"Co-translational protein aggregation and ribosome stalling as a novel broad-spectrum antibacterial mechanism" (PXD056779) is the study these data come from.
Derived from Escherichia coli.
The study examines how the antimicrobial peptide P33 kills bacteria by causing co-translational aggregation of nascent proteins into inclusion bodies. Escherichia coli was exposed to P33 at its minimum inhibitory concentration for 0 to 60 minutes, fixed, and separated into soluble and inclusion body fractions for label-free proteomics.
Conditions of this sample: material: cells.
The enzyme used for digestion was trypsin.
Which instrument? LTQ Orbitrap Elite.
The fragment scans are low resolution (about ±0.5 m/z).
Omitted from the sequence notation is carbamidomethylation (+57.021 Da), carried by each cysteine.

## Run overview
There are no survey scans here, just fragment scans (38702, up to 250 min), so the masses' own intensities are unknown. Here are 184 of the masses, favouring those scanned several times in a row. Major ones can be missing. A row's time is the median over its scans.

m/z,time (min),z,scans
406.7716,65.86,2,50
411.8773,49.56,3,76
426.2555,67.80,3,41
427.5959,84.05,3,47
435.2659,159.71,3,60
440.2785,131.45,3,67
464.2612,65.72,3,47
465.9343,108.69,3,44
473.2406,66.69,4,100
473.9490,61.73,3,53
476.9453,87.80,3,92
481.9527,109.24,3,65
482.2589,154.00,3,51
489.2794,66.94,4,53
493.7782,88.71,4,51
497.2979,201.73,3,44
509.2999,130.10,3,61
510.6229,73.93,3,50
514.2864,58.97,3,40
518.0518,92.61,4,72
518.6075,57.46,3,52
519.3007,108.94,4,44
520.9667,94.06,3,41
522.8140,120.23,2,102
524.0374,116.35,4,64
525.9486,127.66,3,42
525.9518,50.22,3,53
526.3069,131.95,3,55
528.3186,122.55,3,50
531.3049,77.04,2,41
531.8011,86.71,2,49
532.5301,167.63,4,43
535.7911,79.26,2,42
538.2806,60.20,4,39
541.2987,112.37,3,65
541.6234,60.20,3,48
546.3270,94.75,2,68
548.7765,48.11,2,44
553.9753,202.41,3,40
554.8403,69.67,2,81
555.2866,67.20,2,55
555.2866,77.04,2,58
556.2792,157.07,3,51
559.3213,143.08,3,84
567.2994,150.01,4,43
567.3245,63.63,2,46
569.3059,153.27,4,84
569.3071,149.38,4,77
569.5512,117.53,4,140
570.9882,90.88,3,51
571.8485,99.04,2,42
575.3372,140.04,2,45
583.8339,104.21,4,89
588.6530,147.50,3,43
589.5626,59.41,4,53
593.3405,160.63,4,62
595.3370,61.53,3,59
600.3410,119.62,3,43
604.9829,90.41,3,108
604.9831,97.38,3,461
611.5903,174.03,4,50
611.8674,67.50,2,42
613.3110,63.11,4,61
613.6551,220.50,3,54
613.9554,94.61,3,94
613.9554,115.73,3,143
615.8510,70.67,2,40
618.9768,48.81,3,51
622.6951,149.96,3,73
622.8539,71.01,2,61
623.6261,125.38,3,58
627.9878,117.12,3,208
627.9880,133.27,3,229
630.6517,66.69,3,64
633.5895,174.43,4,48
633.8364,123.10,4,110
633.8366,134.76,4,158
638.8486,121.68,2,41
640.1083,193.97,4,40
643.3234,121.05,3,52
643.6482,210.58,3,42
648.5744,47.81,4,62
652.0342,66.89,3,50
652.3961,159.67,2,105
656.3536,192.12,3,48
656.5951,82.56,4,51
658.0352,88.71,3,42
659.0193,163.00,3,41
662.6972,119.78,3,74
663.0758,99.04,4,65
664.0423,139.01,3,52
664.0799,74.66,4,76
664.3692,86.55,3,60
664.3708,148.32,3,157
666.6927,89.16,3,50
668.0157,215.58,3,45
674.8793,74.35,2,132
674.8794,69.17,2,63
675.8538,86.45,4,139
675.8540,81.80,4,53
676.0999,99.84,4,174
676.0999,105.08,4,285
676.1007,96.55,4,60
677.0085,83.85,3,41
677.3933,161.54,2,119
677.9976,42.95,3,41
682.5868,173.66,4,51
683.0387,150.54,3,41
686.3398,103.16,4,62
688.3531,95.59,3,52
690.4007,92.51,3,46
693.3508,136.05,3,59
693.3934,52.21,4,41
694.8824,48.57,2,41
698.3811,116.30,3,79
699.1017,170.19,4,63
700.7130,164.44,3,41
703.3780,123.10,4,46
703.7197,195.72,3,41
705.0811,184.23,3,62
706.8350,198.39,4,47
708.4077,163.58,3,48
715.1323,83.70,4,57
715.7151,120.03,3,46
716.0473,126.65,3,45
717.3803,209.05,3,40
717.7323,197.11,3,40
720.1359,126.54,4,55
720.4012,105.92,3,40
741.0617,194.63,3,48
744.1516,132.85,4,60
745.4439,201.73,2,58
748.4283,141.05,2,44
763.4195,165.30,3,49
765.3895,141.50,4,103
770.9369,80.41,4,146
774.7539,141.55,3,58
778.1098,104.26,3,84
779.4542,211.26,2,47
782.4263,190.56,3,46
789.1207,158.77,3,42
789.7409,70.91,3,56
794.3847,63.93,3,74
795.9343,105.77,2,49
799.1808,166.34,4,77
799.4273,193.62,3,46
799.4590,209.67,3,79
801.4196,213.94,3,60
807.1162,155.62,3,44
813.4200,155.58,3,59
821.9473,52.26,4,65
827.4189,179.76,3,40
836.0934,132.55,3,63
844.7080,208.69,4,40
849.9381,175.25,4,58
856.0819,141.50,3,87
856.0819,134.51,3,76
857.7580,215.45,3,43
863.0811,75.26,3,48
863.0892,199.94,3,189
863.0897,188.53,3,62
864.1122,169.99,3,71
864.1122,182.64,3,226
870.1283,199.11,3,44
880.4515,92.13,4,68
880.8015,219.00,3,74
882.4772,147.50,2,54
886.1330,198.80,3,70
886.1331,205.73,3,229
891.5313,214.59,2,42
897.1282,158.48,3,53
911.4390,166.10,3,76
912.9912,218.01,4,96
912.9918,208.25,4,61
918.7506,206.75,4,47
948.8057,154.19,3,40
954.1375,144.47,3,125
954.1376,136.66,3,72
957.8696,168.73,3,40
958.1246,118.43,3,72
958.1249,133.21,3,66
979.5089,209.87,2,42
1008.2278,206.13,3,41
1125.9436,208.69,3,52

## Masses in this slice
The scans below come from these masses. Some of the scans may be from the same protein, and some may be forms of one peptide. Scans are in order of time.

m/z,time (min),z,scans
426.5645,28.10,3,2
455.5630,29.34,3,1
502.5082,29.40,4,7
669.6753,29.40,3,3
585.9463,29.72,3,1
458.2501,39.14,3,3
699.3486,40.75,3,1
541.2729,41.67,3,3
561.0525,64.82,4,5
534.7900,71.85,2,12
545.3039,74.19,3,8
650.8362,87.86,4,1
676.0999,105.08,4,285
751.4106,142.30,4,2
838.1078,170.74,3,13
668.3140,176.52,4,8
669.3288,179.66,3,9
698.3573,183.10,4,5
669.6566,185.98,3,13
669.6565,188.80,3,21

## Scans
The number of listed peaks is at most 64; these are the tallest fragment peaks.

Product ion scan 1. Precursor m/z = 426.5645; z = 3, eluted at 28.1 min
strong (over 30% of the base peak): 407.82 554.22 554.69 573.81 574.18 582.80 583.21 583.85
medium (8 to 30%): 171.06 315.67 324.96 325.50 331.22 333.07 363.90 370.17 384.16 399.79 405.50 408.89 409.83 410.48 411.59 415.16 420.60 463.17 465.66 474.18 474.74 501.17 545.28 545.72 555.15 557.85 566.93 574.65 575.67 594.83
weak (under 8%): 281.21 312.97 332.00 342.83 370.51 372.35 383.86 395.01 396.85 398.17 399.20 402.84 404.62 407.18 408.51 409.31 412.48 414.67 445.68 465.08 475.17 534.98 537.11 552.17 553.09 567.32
Call: LGCVSIHLNHK (prob. 0.99)
Interpreted peaks: b2 171.06 | b6 2+ 315.67 | y5 2+ 324.96 | b3 331.22 | b7 2+ 384.16 | y3 398.17 | y8 2+ 474.18 | y9 2+ 554.22 | y10 2+ 582.80

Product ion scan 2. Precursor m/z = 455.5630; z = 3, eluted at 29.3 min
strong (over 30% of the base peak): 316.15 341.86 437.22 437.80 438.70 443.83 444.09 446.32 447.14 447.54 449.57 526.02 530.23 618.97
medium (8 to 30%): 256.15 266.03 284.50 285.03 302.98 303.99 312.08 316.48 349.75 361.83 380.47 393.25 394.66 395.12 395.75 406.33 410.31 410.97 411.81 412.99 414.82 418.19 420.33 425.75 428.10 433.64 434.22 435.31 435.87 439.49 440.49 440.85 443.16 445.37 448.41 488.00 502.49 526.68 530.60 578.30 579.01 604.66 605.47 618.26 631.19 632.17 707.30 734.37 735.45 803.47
Call: TRLSFETSMHR (prob. 0.99)
Interpreted peaks: y2 312.08 | y5 2+ 316.15 | b7 2+ 418.19 | y3 443.16 | precursor-H2O 3+ 449.57 | y4 530.23 | b5 605.47 | y5 631.19 | b6 734.37

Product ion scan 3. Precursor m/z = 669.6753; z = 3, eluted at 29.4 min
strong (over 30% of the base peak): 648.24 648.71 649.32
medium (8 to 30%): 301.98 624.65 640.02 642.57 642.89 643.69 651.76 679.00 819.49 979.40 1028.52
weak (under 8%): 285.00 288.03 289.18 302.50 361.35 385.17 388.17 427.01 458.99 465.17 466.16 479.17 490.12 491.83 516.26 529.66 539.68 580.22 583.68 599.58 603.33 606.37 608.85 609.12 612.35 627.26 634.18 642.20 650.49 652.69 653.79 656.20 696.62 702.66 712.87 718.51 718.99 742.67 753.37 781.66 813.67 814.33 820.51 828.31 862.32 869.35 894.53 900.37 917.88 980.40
Call: LRDVVIGM(+15.99)GACTDSKVNR (prob. 0.99)
Interpreted peaks: b3 385.17 | y3 388.17 | y4 516.26 | y5 603.33 | y13 2+ 712.87 | y7 819.49 | y7 iso1 820.51 | y16 2+ 869.35 | b8 900.37 | y8 979.40 | y8 iso1 980.40 | b10 1028.52

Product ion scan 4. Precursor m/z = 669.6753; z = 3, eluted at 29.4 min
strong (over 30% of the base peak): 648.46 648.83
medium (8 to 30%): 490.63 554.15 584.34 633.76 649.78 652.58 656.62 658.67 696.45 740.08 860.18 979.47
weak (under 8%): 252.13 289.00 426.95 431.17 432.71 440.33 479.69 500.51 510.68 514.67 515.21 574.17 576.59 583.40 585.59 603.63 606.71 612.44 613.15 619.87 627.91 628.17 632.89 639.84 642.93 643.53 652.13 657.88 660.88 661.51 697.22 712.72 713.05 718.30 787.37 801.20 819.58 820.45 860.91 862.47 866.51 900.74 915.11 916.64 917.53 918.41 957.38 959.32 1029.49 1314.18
The same precursor as scan 3 and at about the same time. Recurring here: that scan's y7, y8 and y13 2+.
Call: LRDVVIGM(+15.99)GACTDSKVNR (prob. 0.99)
Interpreted peaks: b2-H2O 252.13 | y8 2+ 490.63 | y10 2+ 554.15 | b5 583.40 | y11 2+ 627.91 | y12 2+ 656.62 | b6 696.45 | y13 2+ 713.05 | y6 718.30 | y7 819.58 | b16 2+ 860.18 | y8 979.47

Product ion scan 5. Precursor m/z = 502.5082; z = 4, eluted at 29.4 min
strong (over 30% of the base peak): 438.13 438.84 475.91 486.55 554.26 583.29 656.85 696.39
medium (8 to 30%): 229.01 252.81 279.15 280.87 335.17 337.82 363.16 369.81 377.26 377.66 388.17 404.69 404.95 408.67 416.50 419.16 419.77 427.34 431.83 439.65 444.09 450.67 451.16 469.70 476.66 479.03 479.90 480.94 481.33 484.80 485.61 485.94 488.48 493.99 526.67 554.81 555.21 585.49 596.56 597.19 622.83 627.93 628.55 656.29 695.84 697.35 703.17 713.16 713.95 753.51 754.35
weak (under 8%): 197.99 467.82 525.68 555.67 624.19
Same neutral mass as scan 4, at another charge and at about the same time. Shared peaks include that scan's b5, b6, y10 2+, y11 2+, y12 2+ and y13 2+.
Call: LRDVVIGM(+15.99)GACTDSKVNR (prob. 0.90)
Interpreted peaks: b7 2+ 377.26 | y3 388.17 | y12 3+ 438.13 | y13 3+ 475.91 | y9 2+ 525.68 | y10 2+ 554.26 | b5 583.29 | y11 2+ 627.93 | y12 2+ 656.29 | b6 696.39 | b6 iso1 697.35 | b13 2+ 703.17 | y13 2+ 713.16 | b7 753.51

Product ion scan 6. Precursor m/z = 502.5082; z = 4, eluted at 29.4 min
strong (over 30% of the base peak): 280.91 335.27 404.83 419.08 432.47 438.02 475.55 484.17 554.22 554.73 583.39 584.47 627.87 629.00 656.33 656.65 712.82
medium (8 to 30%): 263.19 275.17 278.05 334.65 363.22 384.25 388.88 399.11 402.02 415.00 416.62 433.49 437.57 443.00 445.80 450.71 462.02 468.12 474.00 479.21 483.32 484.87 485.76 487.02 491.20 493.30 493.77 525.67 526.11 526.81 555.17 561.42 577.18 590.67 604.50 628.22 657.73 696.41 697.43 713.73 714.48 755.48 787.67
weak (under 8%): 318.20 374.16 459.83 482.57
Same precursor as scan 5 and at about the same time. The peaks in common include that scan's b6, y9 2+, y10 2+, y11 2+, y12 2+, y12 3+, y13 2+ and y13 3+.
Call: LRDVVIGM(+15.99)GACTDSKVNR (prob. 0.90)
Interpreted peaks: y11 3+ 419.08 | y12 3+ 438.02 | y13 3+ 475.55 | b9 2+ 479.21 | b4 484.17 | y9 2+ 525.67 | y10 2+ 554.73 | b5 583.39 | y11 2+ 627.87 | y12 2+ 656.33 | b6 696.41 | y13 2+ 712.82

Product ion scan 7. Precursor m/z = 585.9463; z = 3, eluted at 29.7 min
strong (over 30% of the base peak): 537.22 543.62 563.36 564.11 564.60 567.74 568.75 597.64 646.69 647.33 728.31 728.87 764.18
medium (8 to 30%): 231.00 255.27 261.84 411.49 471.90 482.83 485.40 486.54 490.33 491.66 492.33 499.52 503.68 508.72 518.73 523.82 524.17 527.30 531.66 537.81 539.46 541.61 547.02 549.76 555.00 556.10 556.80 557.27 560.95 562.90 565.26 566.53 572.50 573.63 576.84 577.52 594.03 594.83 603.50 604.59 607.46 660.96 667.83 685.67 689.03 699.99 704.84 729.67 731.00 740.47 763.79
Call: GATAYVTLEPCSHHGR (prob. 0.90)
Interpreted peaks: y8 2+ 490.33 | y14 3+ 543.62 | y9 2+ 547.02 | b6 563.36 | y10 2+ 597.64 | y11 2+ 646.69 | y12 2+ 728.31 | y13 2+ 764.18

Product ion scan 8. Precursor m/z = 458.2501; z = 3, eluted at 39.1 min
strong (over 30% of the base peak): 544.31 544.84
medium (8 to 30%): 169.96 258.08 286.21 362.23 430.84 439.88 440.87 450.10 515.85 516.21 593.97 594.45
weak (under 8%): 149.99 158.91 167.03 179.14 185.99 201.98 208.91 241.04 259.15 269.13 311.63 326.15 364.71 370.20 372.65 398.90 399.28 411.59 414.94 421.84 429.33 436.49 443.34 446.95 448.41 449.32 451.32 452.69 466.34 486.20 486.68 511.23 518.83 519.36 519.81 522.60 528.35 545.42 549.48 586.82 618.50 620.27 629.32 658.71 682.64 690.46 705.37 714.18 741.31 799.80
Call: NAMLDIGLAMPVK (prob. 0.85)
Interpreted peaks: b2 185.99 | b9 2+ 450.10 | b10 2+ 516.21 | b5 or y5 544.84 | y11 2+ 593.97

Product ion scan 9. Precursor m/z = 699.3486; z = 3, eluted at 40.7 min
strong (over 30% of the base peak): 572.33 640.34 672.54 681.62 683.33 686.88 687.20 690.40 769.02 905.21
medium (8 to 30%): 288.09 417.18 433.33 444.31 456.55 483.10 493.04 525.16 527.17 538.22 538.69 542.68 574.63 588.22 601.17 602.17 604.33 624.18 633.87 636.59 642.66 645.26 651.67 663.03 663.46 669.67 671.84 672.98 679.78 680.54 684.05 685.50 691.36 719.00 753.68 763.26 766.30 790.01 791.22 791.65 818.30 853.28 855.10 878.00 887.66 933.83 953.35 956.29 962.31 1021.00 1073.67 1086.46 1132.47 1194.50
Call: KIIVACDAGM(+15.99)GSSAM(+15.99)GAGVLR (prob. 0.99)
Interpreted peaks: y2 288.09 | y4 444.31 | y10 2+ 483.10 | b10 2+ 538.22 | y6 572.33 | b6 685.50 | b16 2+ 791.22 | b19 2+ 905.21 | b11 1132.47

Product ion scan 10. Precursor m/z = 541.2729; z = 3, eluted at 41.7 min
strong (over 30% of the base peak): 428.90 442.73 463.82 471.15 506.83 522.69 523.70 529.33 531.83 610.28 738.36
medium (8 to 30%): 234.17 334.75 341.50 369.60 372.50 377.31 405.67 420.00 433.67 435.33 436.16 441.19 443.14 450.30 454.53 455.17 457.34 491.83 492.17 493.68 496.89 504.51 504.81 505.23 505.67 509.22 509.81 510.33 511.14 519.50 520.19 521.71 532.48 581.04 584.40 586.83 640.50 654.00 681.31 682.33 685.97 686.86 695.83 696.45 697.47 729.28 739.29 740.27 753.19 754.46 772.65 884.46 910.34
Compared with scan 5, the neutral mass is about 385.21 Da lighter. Recurring here: that scan's b6 and b7 2+. Shifted by that mass, divided by the ion's charge: that scan's y11 2+ to 435.33 (y8 2+ here), y12 2+ to 463.82 (y9 2+ here), y13 2+ to 520.19 (y10 2+ here).
Call: LRDVVIGMGACTDSK (prob. 0.99)
Interpreted peaks: y2 234.17 | y7 2+ 369.60 | b7 2+ 377.31 | y8 2+ 435.33 | b8 2+ 442.73 | y4 450.30 | y9 2+ 463.82 | b9 2+ 471.15 | b10 2+ 506.83 | y10 2+ 520.19 | b11 2+ 586.83 | y5 610.28 | y6 681.31 | b6 696.45 | y7 or b14 2+ 738.36 | b8 884.46

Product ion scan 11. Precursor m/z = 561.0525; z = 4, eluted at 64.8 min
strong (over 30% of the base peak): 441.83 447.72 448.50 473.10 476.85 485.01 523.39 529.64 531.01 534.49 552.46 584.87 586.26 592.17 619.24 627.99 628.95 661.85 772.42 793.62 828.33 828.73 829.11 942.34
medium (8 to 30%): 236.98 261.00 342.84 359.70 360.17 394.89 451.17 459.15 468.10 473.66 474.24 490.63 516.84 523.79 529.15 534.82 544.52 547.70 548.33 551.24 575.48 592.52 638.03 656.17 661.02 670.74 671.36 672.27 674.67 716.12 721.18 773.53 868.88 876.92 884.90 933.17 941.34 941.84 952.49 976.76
Call: AYKHIGVAISGNEEDALLVNK (prob. 0.90)
Interpreted peaks: y2 261.00 | y3 360.17 | b13 3+ 447.72 | y8 2+ 451.17 | y4 473.10 | y5 586.26 | b18 3+ 627.99 | b13 2+ 670.74 | y7 772.42 | y7 iso1 773.53 | b16 2+ 828.33 | b17 2+ 884.90 | b18 2+ 941.84

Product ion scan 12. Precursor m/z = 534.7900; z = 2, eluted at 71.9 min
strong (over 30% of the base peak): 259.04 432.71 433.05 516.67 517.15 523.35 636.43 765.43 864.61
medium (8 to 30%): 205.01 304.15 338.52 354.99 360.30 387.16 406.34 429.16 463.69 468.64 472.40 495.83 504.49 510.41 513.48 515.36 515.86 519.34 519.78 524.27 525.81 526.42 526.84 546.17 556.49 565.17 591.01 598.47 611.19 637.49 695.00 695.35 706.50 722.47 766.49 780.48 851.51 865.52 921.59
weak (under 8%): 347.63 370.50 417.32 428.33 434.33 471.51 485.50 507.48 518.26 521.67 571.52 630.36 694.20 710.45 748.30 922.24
Call: FGVEIYAAAK (prob. 0.99)
Interpreted peaks: b2 205.01 | b3 304.15 | y4 360.30 | y8 2+ 432.71 | y5 523.35 | y5 iso1 524.27 | precursor-H2O 2+ 525.81 | y6 636.43 | y6 iso1 637.49 | y7 765.43 | y7 iso1 766.49 | b7 780.48 | b8 851.51 | y8 864.61 | y8 iso1 865.52 | y9 921.59

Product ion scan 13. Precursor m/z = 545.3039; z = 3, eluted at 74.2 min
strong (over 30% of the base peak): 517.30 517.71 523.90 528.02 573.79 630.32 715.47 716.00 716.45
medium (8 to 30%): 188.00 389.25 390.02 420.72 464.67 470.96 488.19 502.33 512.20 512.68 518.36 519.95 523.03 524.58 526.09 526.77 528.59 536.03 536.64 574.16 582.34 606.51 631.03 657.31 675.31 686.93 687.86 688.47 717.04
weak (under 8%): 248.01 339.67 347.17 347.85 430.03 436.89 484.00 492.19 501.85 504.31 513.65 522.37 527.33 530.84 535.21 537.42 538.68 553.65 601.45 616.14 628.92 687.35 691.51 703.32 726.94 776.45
Call: GM(+15.99)GLLIGAELKPQYK (prob. 0.99)
Interpreted peaks: b9-H2O 2+ or y11 3+ 420.72 | b5 488.19 | y9 2+ 517.71 | y4 535.21 | y10 2+ 573.79 | b6 601.45 | y11 2+ 630.32 | y12 2+ 686.93 | y13 2+ 715.47 | y6 776.45

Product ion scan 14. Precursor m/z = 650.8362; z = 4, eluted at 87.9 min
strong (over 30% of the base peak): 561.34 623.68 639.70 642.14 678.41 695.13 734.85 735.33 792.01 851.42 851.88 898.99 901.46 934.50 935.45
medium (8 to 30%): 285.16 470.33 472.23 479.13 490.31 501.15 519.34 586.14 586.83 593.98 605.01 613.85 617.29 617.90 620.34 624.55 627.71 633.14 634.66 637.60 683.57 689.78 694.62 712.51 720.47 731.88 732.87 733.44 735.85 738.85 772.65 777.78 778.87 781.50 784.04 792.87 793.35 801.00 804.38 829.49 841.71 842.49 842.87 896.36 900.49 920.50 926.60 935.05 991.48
Call: LVYEHTAKGDVAALNVDALTEDQK (prob. 0.99)
Interpreted peaks: y4 519.34 | y5 620.34 | b18 3+ or y11 2+ 623.68 | b13 2+ 678.41 | y13 2+ 694.62 | y6 733.44 | b14 2+ 734.85 | b15 2+ 792.01 | y7 804.38 | b16 2+ 841.71 | b17 2+ 898.99 | b18 2+ 934.50

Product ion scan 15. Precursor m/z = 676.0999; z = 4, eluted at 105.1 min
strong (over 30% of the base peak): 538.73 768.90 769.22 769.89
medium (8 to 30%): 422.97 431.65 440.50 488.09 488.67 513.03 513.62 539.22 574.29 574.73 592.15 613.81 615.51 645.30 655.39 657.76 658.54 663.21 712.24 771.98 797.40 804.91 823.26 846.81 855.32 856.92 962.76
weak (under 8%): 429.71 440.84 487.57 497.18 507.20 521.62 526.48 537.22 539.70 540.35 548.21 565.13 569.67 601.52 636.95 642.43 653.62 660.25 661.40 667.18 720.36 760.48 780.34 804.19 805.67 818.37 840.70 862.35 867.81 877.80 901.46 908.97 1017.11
Call: no confident match

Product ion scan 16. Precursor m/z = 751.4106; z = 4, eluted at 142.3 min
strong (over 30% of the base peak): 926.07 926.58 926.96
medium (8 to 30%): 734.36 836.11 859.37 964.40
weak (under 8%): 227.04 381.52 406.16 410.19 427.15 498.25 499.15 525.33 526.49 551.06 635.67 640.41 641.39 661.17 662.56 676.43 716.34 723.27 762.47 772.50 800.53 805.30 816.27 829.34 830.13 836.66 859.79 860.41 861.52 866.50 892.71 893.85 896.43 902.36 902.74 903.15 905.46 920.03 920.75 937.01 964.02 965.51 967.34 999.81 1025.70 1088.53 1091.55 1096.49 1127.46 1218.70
Call: LLAEAGYTADKPLTINLLYNTSDLHKK (prob. 0.99)
Interpreted peaks: b4 427.15 | b5 498.25 | y4 525.33 | y4 iso1 526.49 | y5 640.41 | y5 iso1 641.39 | y22 3+ 836.11 | b16 2+ 836.66 | y23 3+ 859.37 | y25 3+ 926.07 | y16-H2O 2+ or y16-NH3 2+ 926.96

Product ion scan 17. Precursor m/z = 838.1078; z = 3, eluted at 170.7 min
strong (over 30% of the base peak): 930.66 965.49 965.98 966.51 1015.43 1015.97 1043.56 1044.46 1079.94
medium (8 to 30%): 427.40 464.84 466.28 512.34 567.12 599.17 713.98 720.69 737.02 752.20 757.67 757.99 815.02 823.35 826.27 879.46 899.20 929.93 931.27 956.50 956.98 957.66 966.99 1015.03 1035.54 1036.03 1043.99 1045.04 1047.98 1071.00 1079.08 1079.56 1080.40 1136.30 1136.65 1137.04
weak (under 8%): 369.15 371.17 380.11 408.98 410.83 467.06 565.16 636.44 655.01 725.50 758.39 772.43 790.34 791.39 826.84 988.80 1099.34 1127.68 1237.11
Call: ELLAGVATNTAYLDGLM(+15.99)KPYLSR (prob. 0.90)
Interpreted peaks: b4 427.40 | b5-H2O 466.28 | y8 2+ or b11-H2O 2+ 512.34 | b7-H2O 636.44 | y11 2+ 655.01 | y21 3+ 757.67 | y15 2+ 879.46 | y16 2+ 929.93 | y17 2+ 965.98 | y18 2+ 1015.43 | y19 2+ 1043.56 | y20 2+ 1079.08 | y9 1080.40

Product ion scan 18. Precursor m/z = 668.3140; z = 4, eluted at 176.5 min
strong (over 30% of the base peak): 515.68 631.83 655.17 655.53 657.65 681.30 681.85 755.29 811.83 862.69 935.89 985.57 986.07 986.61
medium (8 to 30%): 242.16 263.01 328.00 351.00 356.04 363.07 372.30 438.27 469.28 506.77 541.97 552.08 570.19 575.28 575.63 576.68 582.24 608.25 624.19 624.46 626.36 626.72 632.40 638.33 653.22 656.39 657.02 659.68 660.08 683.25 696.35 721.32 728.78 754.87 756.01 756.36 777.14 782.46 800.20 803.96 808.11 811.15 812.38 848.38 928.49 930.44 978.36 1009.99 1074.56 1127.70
Call: EAGDNTIVFTNFVDFDSSWGHRR (prob. 0.90)
Interpreted peaks: b6-H2O 570.19 | y15 3+ 624.46 | y10 2+ 631.83 | b12 2+ 655.17 | y16 3+ 657.65 | y11 2+ 681.30 | b7-H2O 683.25 | y12 2+ 755.29 | b8-H2O 782.46 | b8 800.20 | y13 2+ 811.83 | y14 2+ 862.69 | b9-NH3 930.44 | y15 2+ 935.89 | y16 2+ 985.57

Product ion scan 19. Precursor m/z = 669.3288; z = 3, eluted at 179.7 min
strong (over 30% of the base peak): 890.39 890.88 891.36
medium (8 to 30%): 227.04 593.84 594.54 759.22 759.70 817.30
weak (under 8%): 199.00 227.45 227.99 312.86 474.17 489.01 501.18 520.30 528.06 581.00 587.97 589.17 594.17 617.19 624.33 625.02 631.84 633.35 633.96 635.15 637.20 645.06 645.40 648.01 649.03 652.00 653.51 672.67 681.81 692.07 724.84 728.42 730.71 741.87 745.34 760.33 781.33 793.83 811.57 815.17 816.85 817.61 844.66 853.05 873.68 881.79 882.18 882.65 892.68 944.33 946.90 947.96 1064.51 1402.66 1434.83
Call: IIFDGVNSAFHLWCNGR (prob. 0.99)
Interpreted peaks: a2 199.00 | b2 227.04 | y9 2+ 581.00 | y15 3+ 593.84 | y10 2+ 624.33 | b6 645.40 | y5 692.07 | y12 2+ 730.71 | y13 2+ 759.70 | y14 2+ 817.30 | y15 2+ 890.39 | y16 2+ 946.90 | b10 1064.51

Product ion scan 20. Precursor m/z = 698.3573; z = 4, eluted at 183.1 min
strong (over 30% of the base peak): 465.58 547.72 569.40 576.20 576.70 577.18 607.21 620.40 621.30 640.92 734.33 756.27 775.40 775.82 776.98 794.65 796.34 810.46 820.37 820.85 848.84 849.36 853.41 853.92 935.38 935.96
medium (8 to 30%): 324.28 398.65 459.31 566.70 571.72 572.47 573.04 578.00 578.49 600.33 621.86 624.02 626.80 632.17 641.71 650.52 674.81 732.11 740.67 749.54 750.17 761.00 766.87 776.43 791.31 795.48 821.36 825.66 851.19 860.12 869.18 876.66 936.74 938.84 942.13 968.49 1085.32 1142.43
Call: RPLTFFCYGVGVLEGGELPDTHLGR (prob. 0.90)
Interpreted peaks: y13 3+ 465.58 | y17 3+ 569.40 | b9 2+ 571.72 | b10 2+ 621.30 | y12 2+ 640.92 | b13 2+ 756.27 | y15 2+ 775.82 | b14 2+ 820.85 | b15 2+ 848.84 | y17 2+ 853.41 | y18 2+ 935.38 | b17 2+ 942.13 | b8 1085.32 | b9 1142.43

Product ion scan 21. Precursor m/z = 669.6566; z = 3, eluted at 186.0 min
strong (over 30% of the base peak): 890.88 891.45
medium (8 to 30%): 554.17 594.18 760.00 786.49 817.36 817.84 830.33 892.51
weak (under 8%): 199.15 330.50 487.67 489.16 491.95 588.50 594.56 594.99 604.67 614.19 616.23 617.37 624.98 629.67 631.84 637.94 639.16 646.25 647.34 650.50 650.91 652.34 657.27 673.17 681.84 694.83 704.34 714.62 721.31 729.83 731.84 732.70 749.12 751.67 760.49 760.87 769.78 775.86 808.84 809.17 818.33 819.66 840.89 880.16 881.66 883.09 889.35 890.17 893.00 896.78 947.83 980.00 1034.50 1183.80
Against scan 19, the neutral mass is about 0.98 Da heavier. Shared peaks include that scan's y13 2+, y14 2+, y15 2+ and y15 3+.
Call: IIFDGVNSAFHLWCN(+0.98)GR (prob. 0.55); alternatively IIFDGVN(+0.98)SAFHLWCNGR (prob. 0.30)
Interpreted peaks (first sequence): a2 199.15 | y15 3+ 594.18 | y10 2+ 624.98 | y11 2+ 681.84 | y13 2+ 760.00 | y14 2+ 817.36 | y15 2+ 890.88

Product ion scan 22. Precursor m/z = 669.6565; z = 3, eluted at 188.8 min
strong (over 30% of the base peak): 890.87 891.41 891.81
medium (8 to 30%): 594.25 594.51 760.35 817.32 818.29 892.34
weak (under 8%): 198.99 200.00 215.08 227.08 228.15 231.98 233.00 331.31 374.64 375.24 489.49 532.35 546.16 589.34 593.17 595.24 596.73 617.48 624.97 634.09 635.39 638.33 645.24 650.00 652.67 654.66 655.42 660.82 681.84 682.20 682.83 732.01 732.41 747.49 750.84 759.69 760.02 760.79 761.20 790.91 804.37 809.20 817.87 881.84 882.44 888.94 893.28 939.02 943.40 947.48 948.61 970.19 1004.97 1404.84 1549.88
Relative to scan 19, the neutral mass is about 0.98 Da heavier. Recurring here: scan 19's b2, y13 2+, y14 2+ and y15 2+.
Call: IIFDGVNSAFHLWCN(+0.98)GR (prob. 0.90)
Interpreted peaks: b2 227.08 | y15 3+ 594.51 | y11 2+ 682.20 | y13 2+ 760.02 | y14 2+ 817.32 | y15 2+ 890.87 | y16 2+ 947.48

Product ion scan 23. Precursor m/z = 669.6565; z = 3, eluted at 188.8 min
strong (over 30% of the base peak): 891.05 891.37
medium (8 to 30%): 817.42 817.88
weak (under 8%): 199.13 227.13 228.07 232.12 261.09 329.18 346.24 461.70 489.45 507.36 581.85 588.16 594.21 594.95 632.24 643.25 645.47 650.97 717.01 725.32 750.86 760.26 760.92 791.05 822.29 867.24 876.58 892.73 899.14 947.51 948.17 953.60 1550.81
Call: IIFDGVNSAFHLWCN(+0.98)GR (prob. 0.40)
Interpreted peaks: a2 199.13 | b2 227.13 | y2 232.12 | b4 489.45 | y4 507.36 | b6 645.47 | y13 2+ 760.26 | y14 2+ 817.42 | y15 2+ 891.37 | y16 2+ 947.51

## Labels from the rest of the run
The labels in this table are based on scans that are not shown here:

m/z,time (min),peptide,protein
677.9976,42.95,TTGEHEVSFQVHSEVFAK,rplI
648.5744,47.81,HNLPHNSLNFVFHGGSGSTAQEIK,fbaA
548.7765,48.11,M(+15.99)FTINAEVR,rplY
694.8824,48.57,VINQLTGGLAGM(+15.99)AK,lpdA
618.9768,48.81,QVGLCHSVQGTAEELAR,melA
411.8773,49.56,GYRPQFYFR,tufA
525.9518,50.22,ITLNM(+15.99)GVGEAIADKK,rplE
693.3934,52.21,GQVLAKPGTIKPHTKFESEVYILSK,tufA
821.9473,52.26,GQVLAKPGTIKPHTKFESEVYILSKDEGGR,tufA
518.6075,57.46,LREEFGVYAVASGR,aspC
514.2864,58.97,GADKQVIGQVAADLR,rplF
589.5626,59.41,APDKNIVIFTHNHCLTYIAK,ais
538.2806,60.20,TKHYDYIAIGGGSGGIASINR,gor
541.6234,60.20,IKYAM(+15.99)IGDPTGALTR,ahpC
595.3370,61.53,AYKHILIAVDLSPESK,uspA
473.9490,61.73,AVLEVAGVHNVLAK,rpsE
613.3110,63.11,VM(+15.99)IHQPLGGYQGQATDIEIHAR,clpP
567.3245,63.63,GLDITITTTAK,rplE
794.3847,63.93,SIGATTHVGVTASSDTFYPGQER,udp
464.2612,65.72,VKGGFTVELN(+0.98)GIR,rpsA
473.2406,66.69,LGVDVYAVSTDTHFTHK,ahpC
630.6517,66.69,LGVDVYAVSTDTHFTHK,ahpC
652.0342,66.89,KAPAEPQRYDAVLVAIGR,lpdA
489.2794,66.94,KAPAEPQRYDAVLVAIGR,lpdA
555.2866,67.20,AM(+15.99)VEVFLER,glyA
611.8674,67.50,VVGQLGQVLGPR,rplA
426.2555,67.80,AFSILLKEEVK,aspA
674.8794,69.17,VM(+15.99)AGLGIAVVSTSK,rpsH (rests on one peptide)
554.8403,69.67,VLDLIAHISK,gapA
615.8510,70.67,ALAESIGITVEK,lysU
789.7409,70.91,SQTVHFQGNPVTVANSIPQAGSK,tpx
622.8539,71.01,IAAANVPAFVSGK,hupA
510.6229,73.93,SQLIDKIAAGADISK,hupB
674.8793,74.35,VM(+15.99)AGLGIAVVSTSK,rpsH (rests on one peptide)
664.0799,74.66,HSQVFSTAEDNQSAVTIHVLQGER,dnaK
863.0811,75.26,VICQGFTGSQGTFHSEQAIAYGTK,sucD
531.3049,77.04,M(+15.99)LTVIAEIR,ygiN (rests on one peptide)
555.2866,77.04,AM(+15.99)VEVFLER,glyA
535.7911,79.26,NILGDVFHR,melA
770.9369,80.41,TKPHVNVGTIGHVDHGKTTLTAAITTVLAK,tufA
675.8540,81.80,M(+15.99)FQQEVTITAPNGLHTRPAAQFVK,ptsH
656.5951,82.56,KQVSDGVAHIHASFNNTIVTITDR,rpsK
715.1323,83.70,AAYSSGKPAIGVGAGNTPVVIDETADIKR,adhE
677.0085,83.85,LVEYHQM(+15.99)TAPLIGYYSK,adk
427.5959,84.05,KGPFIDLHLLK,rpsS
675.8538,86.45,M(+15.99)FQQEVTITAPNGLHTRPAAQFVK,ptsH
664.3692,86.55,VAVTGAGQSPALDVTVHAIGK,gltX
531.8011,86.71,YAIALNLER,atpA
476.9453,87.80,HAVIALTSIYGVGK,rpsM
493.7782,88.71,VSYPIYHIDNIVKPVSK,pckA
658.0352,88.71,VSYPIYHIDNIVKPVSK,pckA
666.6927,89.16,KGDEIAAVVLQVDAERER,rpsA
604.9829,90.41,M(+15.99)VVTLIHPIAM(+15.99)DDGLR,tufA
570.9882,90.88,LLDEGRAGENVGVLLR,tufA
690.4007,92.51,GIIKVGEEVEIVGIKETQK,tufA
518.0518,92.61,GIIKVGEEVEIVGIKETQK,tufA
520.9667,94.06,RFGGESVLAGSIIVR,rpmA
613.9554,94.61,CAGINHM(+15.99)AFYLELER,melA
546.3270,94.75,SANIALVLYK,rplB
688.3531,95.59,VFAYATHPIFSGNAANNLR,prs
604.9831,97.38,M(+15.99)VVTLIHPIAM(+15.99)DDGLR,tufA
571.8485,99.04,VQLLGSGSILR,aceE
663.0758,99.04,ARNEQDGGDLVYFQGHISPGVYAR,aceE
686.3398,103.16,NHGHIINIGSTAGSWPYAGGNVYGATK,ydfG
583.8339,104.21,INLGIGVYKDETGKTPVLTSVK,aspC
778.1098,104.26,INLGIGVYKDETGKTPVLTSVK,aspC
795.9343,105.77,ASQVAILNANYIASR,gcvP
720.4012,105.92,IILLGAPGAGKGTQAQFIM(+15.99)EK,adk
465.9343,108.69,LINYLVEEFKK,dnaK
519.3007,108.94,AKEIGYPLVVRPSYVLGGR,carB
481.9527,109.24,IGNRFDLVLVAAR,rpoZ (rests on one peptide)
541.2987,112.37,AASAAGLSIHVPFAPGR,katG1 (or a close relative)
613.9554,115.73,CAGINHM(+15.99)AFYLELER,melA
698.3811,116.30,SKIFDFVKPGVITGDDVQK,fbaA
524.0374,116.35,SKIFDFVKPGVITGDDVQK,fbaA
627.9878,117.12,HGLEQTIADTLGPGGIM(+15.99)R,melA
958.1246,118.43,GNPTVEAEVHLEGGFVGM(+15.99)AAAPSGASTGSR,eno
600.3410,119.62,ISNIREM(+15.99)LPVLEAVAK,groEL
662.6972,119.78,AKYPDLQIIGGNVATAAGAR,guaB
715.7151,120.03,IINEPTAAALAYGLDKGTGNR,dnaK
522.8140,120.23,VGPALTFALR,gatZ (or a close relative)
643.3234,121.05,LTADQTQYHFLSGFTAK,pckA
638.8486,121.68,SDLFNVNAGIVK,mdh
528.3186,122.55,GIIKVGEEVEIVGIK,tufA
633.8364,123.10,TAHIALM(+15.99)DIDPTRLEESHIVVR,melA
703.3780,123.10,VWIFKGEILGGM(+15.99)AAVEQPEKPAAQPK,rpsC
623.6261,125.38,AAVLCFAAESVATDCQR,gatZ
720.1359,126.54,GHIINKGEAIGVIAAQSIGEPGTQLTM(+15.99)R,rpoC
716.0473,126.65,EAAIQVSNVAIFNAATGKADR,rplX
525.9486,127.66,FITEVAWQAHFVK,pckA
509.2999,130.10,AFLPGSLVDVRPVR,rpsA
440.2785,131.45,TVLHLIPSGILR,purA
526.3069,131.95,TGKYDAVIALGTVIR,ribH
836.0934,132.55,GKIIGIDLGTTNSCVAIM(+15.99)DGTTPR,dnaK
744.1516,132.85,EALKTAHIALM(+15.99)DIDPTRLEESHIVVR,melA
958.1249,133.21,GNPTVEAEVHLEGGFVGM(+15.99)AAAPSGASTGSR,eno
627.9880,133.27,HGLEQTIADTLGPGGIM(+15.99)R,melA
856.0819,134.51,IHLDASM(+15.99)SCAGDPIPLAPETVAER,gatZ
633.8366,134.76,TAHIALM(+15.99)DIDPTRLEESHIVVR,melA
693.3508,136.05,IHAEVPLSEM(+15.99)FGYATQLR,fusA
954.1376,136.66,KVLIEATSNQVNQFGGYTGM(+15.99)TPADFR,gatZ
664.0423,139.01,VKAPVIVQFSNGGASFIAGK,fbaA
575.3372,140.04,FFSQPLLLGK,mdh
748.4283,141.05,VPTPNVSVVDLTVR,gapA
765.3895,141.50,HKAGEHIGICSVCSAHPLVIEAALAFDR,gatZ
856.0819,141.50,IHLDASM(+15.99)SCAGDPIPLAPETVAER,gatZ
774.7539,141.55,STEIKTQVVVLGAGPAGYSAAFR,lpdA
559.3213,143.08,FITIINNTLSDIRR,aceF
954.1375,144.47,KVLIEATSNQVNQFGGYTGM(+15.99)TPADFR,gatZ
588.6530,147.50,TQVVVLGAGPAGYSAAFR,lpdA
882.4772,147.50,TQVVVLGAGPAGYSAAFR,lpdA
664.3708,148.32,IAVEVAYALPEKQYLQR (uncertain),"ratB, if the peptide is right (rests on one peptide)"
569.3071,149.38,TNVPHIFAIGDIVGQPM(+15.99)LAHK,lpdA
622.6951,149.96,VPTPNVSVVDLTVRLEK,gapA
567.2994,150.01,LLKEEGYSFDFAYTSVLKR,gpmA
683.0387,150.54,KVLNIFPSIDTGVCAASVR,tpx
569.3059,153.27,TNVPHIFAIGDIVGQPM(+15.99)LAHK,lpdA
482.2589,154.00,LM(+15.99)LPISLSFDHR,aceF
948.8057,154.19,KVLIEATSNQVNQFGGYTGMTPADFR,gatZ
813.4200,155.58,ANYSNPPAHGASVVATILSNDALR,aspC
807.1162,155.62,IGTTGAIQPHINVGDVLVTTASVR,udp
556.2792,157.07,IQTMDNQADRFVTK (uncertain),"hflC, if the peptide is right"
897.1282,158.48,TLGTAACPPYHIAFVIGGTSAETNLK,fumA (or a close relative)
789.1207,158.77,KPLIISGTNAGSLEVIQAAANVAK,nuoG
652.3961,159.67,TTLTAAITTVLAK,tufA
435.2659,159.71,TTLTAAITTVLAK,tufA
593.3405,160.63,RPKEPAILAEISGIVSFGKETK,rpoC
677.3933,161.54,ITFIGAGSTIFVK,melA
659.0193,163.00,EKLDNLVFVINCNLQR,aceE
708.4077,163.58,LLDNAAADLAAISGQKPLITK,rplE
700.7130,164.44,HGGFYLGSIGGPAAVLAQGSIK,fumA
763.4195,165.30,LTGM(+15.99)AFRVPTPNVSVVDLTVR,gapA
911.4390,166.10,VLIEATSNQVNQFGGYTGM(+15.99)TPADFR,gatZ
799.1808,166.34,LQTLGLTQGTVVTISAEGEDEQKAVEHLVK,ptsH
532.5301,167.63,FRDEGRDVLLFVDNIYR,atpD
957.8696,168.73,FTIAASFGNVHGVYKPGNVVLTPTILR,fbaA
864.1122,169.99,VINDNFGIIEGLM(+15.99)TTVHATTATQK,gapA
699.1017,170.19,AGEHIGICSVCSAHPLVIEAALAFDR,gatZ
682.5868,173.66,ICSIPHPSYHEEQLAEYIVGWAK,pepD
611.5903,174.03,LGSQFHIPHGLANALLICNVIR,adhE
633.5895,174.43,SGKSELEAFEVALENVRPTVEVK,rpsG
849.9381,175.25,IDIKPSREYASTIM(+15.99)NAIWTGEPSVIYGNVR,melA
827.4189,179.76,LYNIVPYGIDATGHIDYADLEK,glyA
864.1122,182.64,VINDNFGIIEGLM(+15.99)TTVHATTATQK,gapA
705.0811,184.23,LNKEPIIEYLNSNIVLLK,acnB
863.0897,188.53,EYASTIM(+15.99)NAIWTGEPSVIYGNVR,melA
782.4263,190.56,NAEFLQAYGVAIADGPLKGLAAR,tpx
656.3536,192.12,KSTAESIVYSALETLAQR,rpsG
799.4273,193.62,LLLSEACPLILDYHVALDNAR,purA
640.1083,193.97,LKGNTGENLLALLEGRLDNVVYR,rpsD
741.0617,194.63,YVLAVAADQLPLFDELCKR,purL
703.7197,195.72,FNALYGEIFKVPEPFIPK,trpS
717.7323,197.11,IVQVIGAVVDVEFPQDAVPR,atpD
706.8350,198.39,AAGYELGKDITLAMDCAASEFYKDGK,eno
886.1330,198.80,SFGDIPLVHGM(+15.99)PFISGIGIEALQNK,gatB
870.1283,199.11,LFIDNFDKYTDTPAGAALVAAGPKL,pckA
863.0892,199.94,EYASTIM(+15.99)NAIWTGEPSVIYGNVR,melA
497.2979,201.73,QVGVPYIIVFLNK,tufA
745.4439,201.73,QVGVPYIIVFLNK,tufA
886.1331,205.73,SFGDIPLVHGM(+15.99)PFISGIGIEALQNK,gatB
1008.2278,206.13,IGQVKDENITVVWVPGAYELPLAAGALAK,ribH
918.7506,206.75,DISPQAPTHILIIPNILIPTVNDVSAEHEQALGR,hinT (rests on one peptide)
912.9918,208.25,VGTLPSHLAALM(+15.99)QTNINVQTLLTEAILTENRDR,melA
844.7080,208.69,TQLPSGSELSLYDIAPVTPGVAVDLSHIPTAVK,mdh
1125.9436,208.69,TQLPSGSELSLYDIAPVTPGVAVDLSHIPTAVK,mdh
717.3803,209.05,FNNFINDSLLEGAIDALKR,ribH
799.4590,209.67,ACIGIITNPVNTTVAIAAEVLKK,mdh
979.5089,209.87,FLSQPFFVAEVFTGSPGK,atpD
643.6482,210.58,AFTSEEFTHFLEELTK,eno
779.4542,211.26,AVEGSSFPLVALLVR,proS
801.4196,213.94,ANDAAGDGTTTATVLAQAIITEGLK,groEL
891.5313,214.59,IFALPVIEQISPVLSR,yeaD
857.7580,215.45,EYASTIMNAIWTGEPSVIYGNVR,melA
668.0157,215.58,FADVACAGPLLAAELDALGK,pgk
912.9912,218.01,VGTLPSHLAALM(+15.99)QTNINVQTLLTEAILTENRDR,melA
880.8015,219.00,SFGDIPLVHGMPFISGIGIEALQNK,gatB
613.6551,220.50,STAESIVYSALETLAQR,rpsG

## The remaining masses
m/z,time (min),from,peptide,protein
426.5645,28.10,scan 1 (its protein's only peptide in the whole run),LGCVSIHLNHK,ugpQ (rests on one peptide)
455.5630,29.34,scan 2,TRLSFETSMHR,pyrB
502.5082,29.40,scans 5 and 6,LRDVVIGM(+15.99)GACTDSKVNR,deoD
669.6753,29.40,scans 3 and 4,LRDVVIGM(+15.99)GACTDSKVNR,deoD
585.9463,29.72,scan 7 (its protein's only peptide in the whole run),GATAYVTLEPCSHHGR,ribD (rests on one peptide)
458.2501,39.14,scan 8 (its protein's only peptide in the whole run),NAMLDIGLAMPVK,rusA (rests on one peptide)
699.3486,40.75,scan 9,KIIVACDAGM(+15.99)GSSAM(+15.99)GAGVLR,mtlA
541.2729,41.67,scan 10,LRDVVIGMGACTDSK,deoD
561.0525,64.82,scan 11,AYKHIGVAISGNEEDALLVNK,uspD
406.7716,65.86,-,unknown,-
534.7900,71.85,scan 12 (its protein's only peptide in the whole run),FGVEIYAAAK,yeeN (rests on one peptide)
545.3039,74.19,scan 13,GM(+15.99)GLLIGAELKPQYK,argD
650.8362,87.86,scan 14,LVYEHTAKGDVAALNVDALTEDQK,leuS
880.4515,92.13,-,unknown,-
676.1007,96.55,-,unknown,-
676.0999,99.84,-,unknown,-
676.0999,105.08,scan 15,unknown,-
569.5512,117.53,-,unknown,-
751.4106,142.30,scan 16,LLAEAGYTADKPLTINLLYNTSDLHKK,oppA
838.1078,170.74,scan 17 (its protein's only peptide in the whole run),ELLAGVATNTAYLDGLM(+15.99)KPYLSR,nusB (rests on one peptide)
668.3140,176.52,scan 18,EAGDNTIVFTNFVDFDSSWGHRR,deoB
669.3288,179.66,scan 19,IIFDGVNSAFHLWCNGR,lacZ
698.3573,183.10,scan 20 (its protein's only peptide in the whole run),RPLTFFCYGVGVLEGGELPDTHLGR,ligA (rests on one peptide)
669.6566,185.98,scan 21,IIFDGVNSAFHLWCN(+0.98)GR (site uncertain),lacZ
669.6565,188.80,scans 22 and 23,IIFDGVNSAFHLWCN(+0.98)GR,lacZ
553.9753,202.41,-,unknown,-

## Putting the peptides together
- Scans 3, 4, 5, 6 and 10: 2 peptides of Purine nucleoside phosphorylase DeoD-type (deoD, P0ABP9). These scans cover residues 101-118 of its 239 residues.